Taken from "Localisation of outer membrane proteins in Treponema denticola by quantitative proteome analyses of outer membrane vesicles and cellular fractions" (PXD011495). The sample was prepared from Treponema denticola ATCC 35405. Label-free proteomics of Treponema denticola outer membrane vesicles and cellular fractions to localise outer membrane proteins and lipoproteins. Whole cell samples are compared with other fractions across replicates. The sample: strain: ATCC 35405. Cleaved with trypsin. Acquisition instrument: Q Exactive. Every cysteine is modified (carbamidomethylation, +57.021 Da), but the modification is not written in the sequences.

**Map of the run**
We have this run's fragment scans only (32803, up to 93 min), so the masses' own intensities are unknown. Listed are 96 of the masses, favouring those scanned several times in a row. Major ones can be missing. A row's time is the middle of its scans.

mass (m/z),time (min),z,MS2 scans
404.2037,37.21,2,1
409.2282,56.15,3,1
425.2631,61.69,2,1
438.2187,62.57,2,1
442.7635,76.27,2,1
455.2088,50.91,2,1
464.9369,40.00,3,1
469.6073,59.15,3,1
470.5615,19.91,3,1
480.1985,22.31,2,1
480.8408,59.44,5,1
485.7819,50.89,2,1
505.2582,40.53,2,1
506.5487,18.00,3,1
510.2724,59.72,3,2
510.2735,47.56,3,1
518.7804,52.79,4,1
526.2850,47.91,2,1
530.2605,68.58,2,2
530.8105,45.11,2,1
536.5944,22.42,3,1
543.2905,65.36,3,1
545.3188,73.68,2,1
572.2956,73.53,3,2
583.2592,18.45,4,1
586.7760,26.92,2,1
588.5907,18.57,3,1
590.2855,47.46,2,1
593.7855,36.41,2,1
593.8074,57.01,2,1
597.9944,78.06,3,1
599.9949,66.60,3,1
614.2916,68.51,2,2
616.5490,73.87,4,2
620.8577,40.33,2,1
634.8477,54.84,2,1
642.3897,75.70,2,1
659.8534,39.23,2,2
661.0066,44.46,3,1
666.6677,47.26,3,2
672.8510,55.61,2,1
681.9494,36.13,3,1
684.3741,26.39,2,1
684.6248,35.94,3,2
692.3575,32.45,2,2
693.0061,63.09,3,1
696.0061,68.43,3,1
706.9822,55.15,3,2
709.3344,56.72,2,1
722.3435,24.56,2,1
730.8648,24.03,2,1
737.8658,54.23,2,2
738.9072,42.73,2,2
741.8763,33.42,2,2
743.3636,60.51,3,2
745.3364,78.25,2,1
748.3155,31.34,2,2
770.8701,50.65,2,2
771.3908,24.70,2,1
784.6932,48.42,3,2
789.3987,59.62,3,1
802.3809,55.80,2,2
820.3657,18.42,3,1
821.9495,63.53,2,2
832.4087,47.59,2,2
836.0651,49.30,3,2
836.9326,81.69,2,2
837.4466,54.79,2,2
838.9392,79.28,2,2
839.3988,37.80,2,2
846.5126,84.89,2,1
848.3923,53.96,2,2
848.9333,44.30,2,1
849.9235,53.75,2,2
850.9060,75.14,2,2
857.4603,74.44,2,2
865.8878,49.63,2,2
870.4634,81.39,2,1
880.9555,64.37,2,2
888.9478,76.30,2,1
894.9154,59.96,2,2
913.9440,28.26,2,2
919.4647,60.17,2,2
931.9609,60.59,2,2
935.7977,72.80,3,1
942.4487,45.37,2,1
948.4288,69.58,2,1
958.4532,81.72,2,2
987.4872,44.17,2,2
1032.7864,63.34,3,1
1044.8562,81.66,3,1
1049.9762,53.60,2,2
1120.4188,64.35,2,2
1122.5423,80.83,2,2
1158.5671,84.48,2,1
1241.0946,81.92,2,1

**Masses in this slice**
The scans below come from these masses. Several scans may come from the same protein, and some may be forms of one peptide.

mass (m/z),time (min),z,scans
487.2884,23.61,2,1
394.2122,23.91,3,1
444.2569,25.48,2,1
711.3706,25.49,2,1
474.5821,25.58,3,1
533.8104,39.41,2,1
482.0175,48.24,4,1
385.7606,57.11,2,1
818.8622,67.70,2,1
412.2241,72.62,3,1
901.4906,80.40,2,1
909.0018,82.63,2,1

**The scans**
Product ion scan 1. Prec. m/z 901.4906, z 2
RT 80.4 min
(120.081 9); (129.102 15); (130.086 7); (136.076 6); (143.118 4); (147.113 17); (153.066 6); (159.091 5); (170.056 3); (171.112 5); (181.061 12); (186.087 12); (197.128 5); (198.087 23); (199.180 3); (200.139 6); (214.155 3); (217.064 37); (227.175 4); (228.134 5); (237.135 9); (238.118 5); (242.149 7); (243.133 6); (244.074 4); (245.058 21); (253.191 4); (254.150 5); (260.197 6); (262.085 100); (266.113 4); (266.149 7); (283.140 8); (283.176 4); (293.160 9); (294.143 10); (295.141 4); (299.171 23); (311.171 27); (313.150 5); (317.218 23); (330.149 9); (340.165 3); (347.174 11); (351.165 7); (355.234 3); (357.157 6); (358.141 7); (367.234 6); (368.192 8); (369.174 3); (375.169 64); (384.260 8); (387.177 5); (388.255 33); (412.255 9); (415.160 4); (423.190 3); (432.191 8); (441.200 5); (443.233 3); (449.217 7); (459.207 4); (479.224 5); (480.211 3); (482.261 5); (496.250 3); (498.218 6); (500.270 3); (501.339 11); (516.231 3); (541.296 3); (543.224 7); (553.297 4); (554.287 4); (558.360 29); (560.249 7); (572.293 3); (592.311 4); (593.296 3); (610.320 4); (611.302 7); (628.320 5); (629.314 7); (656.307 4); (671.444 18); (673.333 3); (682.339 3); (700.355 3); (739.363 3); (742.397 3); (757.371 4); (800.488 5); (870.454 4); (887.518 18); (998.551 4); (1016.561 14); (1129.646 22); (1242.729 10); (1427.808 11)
Annotated peaks:
y1-H2O 129.102
y1-NH3 130.086
internal IG-CO 143.118
y1 147.113
internal IG 171.112
internal GQ 186.087
b2-CH4SO 198.087
internal IL-CO 199.180
internal NI-CO 200.139
internal QI-CO 214.155
internal IL 227.175
internal NI 228.134
internal QI 242.149
internal LE 243.133
b2-H2O 244.074
b2-NH3 245.058
y2 260.197
b2 262.085
internal IGQ 299.171
b3-CH4SO 311.171
y3 317.218
a3 347.174
internal QIL 355.234
b3-H2O 357.157
b3-NH3 358.141
b4-CH4SO 368.192
b3 375.169
y4 388.255
internal IGQI 412.255
b4-NH3 415.160
b4 432.191
internal LESE 459.207
b5-CH4SO 496.250
y10-NH3²⁺ 500.270
y5 501.339
b5-NH3 543.224
y6 558.360
b5 560.249
b6-NH3 656.307
y7 671.444
b6 673.333
y8 800.488
y9 887.518
y10-H2O 998.551
y10 1016.561
y11 1129.646
y12 1242.729
y14 1427.808
Proposed peptide: M[Oxidation]NIGQILESELGLAGLK
Confidence in the match: almost certain
From: DNA-directed RNA polymerase subunit beta (rpoB, Q73JJ7)

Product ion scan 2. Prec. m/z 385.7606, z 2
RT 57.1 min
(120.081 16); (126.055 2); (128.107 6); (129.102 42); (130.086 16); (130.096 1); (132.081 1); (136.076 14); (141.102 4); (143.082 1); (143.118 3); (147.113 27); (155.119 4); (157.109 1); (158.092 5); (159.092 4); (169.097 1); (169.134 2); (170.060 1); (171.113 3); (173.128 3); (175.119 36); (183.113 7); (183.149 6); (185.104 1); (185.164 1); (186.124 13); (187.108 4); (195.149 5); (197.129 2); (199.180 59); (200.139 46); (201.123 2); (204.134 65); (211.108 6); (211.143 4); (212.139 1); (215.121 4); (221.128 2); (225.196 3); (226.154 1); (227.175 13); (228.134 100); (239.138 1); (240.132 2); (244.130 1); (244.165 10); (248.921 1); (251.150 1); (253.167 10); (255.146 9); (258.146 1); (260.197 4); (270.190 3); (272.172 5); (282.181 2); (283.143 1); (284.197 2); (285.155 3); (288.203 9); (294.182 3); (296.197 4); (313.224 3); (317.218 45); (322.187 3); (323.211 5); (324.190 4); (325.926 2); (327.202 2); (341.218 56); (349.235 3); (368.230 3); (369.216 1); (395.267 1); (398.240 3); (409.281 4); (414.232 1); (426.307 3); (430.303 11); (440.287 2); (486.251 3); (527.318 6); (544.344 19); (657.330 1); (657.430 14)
Annotated peaks:
y1-H2O 129.102
y1-NH3 130.086
internal IG-CO 143.118
y1 147.113
internal IG 171.113
y2-H2O 186.124
y2-NH3 187.108
a2 199.180
internal LN-CO 200.139
y2 204.134
b2 227.175
internal LN 228.134
internal LIG 284.197
a3 313.224
y3 317.218
b3-H2O 323.211
b3-NH3 324.190
b3 341.218
internal NLIG 398.240
y4 430.303
y5-NH3 527.318
y5 544.344
y6 657.430
Proposed peptide: ILNLIGK
Confidence in the match: highly likely
From: Uncharacterized protein (TDE_1459, Q73MP9)

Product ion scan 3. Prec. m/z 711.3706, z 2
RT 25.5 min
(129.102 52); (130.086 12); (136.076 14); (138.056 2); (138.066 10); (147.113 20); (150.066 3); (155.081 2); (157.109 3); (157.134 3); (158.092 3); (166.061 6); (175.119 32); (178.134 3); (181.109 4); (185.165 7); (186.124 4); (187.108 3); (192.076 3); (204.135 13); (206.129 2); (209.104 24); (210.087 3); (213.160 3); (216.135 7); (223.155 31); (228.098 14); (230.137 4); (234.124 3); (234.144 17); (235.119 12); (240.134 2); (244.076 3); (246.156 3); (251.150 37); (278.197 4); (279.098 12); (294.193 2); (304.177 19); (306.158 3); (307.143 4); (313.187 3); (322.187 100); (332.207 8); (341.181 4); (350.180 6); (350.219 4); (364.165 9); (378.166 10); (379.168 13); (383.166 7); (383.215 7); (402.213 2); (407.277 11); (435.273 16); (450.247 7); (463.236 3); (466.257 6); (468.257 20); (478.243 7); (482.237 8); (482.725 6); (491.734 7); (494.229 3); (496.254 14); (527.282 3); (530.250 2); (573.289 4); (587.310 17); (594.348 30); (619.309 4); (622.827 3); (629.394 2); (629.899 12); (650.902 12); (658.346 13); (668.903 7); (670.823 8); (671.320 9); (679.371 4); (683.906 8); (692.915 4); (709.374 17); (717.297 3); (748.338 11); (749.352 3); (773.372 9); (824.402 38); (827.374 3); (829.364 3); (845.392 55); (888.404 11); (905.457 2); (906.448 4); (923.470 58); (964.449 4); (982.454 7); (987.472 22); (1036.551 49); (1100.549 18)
Annotated peaks:
y1-H2O 157.109
a2 157.134
y1-NH3 158.092
y1 175.119
y2 246.156
a3 294.193
b3-H2O 304.177
b3 322.187
internal HLV 350.219
y3 383.215
a4 407.277
b4 435.273
y4 530.250
y10-CH4SO²⁺ 587.310
y5-CH4SO 594.348
y10²⁺ 619.309
y5 658.346
prec-CH4SO²⁺ 679.371
y6-CH4SO 709.374
y6 773.372
y7-CH4SO 824.402
y7 888.404
y8-CH4SO 923.470
y8 987.472
y9-CH4SO 1036.551
y9 1100.549
Proposed peptide: LAHLVDDKM[Oxidation]HAR
Confidence in the match: almost certain
From: DNA-directed RNA polymerase subunit beta (rpoB, Q73JJ7)

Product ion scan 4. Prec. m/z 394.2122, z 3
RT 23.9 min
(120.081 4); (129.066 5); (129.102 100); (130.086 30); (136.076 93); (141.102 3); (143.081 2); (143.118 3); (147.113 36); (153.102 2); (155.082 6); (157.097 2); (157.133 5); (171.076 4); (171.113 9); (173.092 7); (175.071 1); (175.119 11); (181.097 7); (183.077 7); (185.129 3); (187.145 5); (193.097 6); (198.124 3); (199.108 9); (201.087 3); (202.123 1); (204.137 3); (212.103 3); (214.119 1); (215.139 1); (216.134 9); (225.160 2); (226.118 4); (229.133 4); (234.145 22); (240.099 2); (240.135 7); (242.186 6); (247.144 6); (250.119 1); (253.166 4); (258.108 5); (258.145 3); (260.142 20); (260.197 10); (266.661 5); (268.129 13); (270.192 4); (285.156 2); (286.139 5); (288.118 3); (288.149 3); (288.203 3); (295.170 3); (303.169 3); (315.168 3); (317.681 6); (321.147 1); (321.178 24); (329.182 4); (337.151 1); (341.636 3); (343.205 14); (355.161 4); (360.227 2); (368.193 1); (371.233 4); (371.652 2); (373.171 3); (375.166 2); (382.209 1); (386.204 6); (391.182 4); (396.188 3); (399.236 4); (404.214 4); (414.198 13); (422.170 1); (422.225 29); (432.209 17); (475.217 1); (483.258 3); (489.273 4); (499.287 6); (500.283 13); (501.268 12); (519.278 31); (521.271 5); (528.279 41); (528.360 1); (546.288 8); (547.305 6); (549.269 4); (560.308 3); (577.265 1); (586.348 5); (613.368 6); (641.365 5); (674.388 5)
Annotated peaks:
y1-H2O 129.102
y1-NH3 130.086
imm. Y 136.076
y1 147.113
y2-H2O 216.134
b2-NH3 225.160
y2 234.145
internal EAG-H2O 240.099
b2 242.186
internal EAG 258.108
y5²⁺ 260.142
internal PTS-H2O 268.129
internal PTS 286.139
y3-H2O 303.169
y3 321.178
internal KEA 329.182
b3 371.233
internal PTSS 373.171
internal KEAG 386.204
y4-H2O 404.214
y4 422.225
b5 499.287
y5-H2O 501.268
y5 519.278
Proposed peptide: LKEAGYPTSSK
Confidence in the match: almost certain
From: DNA-directed RNA polymerase subunit beta (rpoB, Q73JJ7)

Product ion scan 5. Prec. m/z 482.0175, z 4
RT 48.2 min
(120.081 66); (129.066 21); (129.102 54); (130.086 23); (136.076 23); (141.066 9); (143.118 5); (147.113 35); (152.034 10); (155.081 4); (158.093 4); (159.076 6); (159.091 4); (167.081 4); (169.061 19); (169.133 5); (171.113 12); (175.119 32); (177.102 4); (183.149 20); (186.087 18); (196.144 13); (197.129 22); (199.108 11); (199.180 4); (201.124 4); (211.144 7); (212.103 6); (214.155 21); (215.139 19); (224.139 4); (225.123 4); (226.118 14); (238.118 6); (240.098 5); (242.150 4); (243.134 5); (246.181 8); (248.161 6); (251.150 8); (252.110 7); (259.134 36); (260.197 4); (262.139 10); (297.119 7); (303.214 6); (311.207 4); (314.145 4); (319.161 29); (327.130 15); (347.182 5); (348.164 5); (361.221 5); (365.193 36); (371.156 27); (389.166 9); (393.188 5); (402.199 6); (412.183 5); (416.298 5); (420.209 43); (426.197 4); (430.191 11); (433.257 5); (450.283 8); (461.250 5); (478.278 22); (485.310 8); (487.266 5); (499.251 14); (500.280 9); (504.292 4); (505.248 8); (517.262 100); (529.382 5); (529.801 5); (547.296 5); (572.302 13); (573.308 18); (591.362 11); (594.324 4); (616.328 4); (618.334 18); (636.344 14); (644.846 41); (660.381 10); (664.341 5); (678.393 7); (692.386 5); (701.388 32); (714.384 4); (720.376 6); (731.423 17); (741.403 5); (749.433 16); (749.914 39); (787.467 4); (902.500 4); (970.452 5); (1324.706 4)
Annotated peaks:
a2 158.093
b2-NH3 169.061
y1 175.119
b2 186.087
b3-NH3 297.119
y2 303.214
b3 314.145
y3 416.298
y12³⁺ 500.280
y4 529.382
y8²⁺ 529.801
y9²⁺ 594.324
y10²⁺ 644.846
y11-H2O²⁺ 692.386
y11²⁺ 701.388
y12-NH3²⁺ 741.403
y12²⁺ 749.914
y6 787.467
y7 902.500
Proposed peptide: GQQIPLTERDEELIKR
Confidence in the match: almost certain
From: DNA-directed RNA polymerase subunit beta (rpoB, Q73JJ7)

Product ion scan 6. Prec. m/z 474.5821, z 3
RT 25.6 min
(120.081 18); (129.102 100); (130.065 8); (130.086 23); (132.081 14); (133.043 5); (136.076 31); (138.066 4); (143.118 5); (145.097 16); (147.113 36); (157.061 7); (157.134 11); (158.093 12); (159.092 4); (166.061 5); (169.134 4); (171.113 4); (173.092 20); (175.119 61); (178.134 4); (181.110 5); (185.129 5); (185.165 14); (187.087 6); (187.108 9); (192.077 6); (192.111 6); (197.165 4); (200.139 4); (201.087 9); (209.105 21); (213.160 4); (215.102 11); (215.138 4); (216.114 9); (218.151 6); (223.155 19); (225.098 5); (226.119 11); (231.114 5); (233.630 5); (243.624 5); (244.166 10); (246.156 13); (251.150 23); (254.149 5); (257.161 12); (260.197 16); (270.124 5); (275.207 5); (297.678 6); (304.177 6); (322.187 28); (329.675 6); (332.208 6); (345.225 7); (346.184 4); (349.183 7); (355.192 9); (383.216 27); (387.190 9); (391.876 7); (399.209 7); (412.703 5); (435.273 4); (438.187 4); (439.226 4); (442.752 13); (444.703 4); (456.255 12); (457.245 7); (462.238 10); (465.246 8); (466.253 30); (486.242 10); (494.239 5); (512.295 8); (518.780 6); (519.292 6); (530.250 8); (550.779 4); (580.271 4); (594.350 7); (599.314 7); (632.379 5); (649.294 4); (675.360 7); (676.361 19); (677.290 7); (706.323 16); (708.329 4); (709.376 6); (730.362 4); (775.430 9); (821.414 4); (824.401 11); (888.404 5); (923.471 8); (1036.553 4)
Same neutral mass as scan 3, in a different charge state and at about the same time. The peaks in common include scan 3's b3, b4, y1, y2, y3, y4 and y7.
Annotated peaks:
a2 157.134
y1-NH3 158.093
y1 175.119
b2 185.129
y3²⁺ 192.111
y2 246.156
y5-CH4SO²⁺ 297.678
b3-H2O 304.177
b3 322.187
y5²⁺ 329.675
y6-CH4SO²⁺ 355.192
y3 383.216
y6²⁺ 387.190
y7-CH4SO²⁺ 412.703
b4 435.273
y7²⁺ 444.703
y8-CH4SO²⁺ 462.238
internal HLVD 465.246
y4-CH4SO 466.253
y8²⁺ 494.239
y9-CH4SO²⁺ 518.780
y4 530.250
y9²⁺ 550.779
y5-CH4SO 594.350
y6-CH4SO 709.376
y7-CH4SO 824.401
y7 888.404
y8-CH4SO 923.471
y9-CH4SO 1036.553
Proposed peptide: LAHLVDDKM[Oxidation]HAR
Confidence in the match: almost certain
From: DNA-directed RNA polymerase subunit beta (rpoB, Q73JJ7)

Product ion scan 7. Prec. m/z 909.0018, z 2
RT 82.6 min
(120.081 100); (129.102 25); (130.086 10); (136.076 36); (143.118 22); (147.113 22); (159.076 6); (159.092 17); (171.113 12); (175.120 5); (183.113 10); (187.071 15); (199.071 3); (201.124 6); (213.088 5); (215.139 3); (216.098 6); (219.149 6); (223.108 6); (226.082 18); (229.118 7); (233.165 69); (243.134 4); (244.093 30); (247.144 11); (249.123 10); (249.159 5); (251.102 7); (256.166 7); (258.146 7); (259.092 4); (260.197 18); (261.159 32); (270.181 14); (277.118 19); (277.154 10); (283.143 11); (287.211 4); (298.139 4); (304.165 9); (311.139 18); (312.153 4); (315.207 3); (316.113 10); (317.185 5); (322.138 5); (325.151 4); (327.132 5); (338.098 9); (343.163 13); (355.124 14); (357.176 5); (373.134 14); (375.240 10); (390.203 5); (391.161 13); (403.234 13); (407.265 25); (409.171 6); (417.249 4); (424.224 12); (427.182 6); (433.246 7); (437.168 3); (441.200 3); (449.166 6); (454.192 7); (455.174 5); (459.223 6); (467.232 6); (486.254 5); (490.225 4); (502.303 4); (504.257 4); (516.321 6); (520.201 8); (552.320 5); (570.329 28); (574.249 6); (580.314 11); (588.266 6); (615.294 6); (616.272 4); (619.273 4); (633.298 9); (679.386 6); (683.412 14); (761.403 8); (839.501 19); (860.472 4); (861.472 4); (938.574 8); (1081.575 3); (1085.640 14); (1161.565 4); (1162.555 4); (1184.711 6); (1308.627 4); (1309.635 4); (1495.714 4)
Annotated peaks:
imm. F 120.081
y1-H2O 129.102
y1-NH3 130.086
imm. Y 136.076
y1 147.113
a2 233.165
internal VGV 256.166
y2 260.197
b2 261.159
internal GVI 270.181
internal FVG 304.165
internal NEV-H2O 325.151
internal NEV 343.163
internal ENE-H2O 355.124
internal ENE 373.134
b3 390.203
internal FEN 391.161
internal VFVG 403.234
y3 407.265
internal IYF 424.224
internal GVIY 433.246
internal FENE 520.201
y4-H2O 552.320
y4 570.329
y5 683.412
y7 839.501
y8 938.574
y9 1085.640
y10 1184.711
Proposed peptide: LFENEVFVGVIYFLK
Confidence in the match: almost certain
From: DNA-directed RNA polymerase subunit beta (rpoB, Q73JJ7)

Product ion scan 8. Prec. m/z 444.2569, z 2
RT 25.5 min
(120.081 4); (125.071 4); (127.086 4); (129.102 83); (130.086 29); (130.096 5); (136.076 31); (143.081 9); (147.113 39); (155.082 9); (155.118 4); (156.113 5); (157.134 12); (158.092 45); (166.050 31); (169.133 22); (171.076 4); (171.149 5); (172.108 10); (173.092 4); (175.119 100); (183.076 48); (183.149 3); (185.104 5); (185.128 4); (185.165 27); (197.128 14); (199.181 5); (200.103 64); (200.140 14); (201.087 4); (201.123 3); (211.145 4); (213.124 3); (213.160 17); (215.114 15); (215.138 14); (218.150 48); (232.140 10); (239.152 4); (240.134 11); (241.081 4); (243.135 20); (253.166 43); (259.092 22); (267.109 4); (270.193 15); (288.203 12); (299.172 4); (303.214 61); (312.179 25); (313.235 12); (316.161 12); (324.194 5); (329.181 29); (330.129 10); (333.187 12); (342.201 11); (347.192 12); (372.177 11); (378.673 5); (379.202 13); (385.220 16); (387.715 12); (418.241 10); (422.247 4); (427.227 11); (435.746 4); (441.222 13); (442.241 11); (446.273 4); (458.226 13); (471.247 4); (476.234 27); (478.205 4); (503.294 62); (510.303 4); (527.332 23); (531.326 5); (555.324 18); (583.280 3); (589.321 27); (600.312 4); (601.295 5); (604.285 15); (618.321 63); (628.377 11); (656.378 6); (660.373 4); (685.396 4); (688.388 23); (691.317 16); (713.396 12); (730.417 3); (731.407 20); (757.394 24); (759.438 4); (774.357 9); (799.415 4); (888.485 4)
Annotated peaks:
y1-NH3 158.092
y1 175.119
y2-NH3 215.114
y2 232.140
b2-NH3 253.166
b2 270.193
y3-NH3 316.161
internal GLTG 329.181
y3 333.187
y7-NH3²⁺ 379.202
b3 385.220
y7²⁺ 387.715
prec-NH3²⁺ 435.746
b4 442.241
y4 446.273
y5 503.294
a5 527.332
b5 555.324
y6-H2O 600.312
y6-NH3 601.295
y6 618.321
a6 628.377
b6 656.378
a7 685.396
b7 713.396
y7-NH3 757.394
Proposed peptide: LRDGLTGR
Confidence in the match: almost certain
From: DNA-directed RNA polymerase subunit beta (rpoB, Q73JJ7)
Probable co-eluting peptide: AQVIEEAK, 2+, precursor 444.24. Ions: y1 147.113, b2 200.103, y2 218.150, b3 299.172, y3 347.192, y4 476.234, y5 589.321, y6 688.388

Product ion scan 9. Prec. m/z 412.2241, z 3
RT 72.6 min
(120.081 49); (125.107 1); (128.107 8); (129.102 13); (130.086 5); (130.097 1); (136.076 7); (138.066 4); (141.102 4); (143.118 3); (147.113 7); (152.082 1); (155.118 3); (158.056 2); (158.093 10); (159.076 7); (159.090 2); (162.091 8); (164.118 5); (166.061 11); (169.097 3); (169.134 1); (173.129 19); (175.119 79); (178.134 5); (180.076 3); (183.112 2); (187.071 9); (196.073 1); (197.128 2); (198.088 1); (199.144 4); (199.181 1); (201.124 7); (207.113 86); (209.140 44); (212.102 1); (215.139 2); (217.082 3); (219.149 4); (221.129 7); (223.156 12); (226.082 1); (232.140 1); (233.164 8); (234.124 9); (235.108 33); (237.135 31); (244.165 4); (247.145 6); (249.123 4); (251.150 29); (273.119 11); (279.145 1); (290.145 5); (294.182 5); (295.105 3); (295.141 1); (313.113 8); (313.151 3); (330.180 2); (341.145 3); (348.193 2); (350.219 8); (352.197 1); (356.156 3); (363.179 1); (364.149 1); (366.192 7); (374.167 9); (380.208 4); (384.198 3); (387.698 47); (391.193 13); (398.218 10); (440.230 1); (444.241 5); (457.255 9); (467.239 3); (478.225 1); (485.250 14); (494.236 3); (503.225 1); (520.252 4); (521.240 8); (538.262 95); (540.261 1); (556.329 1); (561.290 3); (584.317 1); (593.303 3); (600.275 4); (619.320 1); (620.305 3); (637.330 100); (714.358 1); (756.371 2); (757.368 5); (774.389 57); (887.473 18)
Annotated peaks:
imm. F 120.081
y1-NH3 158.093
a2 173.129
y1 175.119
b2-H2O 183.112
b2 201.124
internal SF-CO 207.113
internal HV-CO 209.140
internal TD 217.082
internal VF-CO 219.149
internal FT-CO 221.129
internal LH-CO 223.156
internal SF 235.108
internal HV 237.135
internal VF 247.145
internal FT 249.123
internal LH 251.150
y2-NH3 273.119
y2 290.145
b3-H2O 330.180
b3 348.193
internal LHV 350.219
internal FTD 364.149
y3-NH3 374.167
y6²⁺ 387.698
y3 391.193
internal FLH 398.218
y7²⁺ 444.241
internal SFLH 485.250
y4-H2O 520.252
y4-NH3 521.240
y4 538.262
y9²⁺ 561.290
y5-H2O 619.320
y5-NH3 620.305
y5 637.330
y6-NH3 757.368
y6 774.389
y7 887.473
Proposed peptide: ISFLHVFTDR
Confidence in the match: almost certain
From: Uncharacterized protein (TDE_1459, Q73MP9)

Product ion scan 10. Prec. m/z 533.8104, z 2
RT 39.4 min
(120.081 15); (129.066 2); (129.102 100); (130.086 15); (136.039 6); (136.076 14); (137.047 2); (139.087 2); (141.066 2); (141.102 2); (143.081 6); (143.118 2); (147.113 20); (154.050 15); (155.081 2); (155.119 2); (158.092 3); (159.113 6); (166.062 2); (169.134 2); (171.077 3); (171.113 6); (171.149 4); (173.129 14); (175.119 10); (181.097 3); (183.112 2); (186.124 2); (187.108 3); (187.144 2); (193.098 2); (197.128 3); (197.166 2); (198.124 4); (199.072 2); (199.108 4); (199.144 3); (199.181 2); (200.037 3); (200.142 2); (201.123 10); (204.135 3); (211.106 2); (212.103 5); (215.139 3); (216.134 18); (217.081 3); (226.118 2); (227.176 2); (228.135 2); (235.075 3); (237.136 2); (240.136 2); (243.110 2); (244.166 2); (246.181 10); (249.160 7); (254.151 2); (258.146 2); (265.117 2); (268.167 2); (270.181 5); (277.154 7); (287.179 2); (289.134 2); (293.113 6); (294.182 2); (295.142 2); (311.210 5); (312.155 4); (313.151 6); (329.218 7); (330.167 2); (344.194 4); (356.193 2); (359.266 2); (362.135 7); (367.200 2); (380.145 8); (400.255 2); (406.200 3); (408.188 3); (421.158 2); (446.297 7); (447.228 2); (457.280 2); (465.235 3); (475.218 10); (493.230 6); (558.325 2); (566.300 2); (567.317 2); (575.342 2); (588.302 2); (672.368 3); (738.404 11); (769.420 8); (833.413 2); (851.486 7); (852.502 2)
Annotated peaks:
y1-H2O 129.102
y1-NH3 130.086
imm. Y 136.076
y1 147.113
b2-H2O 198.124
b2-NH3 199.108
y4-NH3²⁺ 215.139
b2 216.134
y2 246.181
b3-H2O 311.210
internal ESI-H2O 312.155
b3 329.218
internal ESI 330.167
y3 359.266
internal YES-H2O 362.135
internal YES 380.145
internal IYE 406.200
y4 446.297
internal IYES 493.230
y5 575.342
y6 738.404
y7 851.486
Proposed peptide: SKIYESIVK
Confidence in the match: almost certain
From: DNA-directed RNA polymerase subunit beta (rpoB, Q73JJ7)

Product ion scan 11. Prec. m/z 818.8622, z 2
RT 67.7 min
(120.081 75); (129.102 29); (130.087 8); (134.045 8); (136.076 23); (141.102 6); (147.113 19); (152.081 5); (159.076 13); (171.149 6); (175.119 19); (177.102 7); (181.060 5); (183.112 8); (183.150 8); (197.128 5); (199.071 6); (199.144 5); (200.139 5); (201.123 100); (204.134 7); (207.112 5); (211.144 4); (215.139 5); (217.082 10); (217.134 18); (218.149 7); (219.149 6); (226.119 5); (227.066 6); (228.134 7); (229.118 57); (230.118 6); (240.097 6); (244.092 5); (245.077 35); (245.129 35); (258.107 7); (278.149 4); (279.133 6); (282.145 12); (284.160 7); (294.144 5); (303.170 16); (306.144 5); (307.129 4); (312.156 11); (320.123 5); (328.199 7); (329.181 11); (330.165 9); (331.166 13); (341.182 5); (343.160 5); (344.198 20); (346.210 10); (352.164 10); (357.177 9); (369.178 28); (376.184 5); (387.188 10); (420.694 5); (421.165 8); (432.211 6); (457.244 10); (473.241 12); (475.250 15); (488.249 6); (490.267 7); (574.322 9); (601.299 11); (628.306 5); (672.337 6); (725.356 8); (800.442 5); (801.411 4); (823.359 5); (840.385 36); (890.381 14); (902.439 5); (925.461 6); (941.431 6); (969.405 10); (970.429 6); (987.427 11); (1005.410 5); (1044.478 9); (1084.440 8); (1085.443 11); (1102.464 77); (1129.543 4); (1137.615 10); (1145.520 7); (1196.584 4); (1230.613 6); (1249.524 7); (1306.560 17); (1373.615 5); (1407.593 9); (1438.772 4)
Annotated peaks: nothing assigned
Proposed peptide: no confident match

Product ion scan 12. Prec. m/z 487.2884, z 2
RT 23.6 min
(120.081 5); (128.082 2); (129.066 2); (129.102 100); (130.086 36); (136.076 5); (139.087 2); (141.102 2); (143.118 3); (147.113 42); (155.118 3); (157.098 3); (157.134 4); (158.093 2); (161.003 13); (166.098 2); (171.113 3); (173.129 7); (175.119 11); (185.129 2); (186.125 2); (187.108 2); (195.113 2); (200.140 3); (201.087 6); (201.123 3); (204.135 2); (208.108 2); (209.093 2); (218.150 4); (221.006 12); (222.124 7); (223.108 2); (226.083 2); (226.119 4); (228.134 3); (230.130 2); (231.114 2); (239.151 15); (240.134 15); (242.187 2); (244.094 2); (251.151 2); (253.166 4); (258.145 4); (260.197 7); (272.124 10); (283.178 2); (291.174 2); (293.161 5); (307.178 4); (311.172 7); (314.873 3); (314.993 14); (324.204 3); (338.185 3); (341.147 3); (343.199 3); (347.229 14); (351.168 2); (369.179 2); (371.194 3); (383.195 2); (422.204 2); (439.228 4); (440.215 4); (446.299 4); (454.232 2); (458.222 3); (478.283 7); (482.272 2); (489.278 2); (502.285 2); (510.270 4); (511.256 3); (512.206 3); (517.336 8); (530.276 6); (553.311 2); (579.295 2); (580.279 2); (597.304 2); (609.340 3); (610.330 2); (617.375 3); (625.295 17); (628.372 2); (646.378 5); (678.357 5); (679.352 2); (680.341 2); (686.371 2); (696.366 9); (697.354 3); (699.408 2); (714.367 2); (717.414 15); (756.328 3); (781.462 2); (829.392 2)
Annotated peaks:
y1-H2O 129.102
y1-NH3 130.086
y1 147.113
b2-H2O 239.151
b2-NH3 240.134
y2-H2O 242.187
internal AVS 258.145
y2 260.197
internal AEA 272.124
b3-NH3 311.172
y3 347.229
internal AEAV 371.194
b4-H2O 439.228
b4-NH3 440.215
y4 446.299
prec-H2O²⁺ 478.283
b5-H2O 510.270
b5-NH3 511.256
y5 517.336
b6-H2O 609.340
y6-H2O 628.372
y6 646.378
b7-H2O 696.366
b7-NH3 697.354
y7-H2O 699.408
y7 717.414
Proposed peptide: QKAEAVSIK
Confidence in the match: almost certain
From: Uncharacterized protein (TDE_1459, Q73MP9)

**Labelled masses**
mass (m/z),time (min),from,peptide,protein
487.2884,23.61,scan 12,QKAEAVSIK,Uncharacterized protein (Q73MP9)
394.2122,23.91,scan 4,LKEAGYPTSSK,rpoB
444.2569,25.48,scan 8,LRDGLTGR,rpoB
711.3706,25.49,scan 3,LAHLVDDKM[Oxidation]HAR,rpoB
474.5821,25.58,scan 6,LAHLVDDKM[Oxidation]HAR,rpoB
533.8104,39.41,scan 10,SKIYESIVK,rpoB
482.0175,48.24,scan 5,GQQIPLTERDEELIKR,rpoB
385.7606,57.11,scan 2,ILNLIGK,Uncharacterized protein (Q73MP9)
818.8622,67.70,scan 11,unassigned,-
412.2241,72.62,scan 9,ISFLHVFTDR,Uncharacterized protein (Q73MP9)
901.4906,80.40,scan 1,M[Oxidation]NIGQILESELGLAGLK,rpoB
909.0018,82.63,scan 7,LFENEVFVGVIYFLK,rpoB

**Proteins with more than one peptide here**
- Scans 1, 3, 4, 5, 6, 7, 8 and 10: 7 peptides of DNA-directed RNA polymerase subunit beta (rpoB, Q73JJ7). These scans cover residues 962-978, 1000-1010, 1013-1047, 1103-1111 and 1145-1160 of its 1167 residues.
- Scans 2, 9 and 12: 3 peptides of Uncharacterized protein (TDE_1459, Q73MP9). These scans cover residues 5-13, 202-211 and 231-237 of its 311 residues.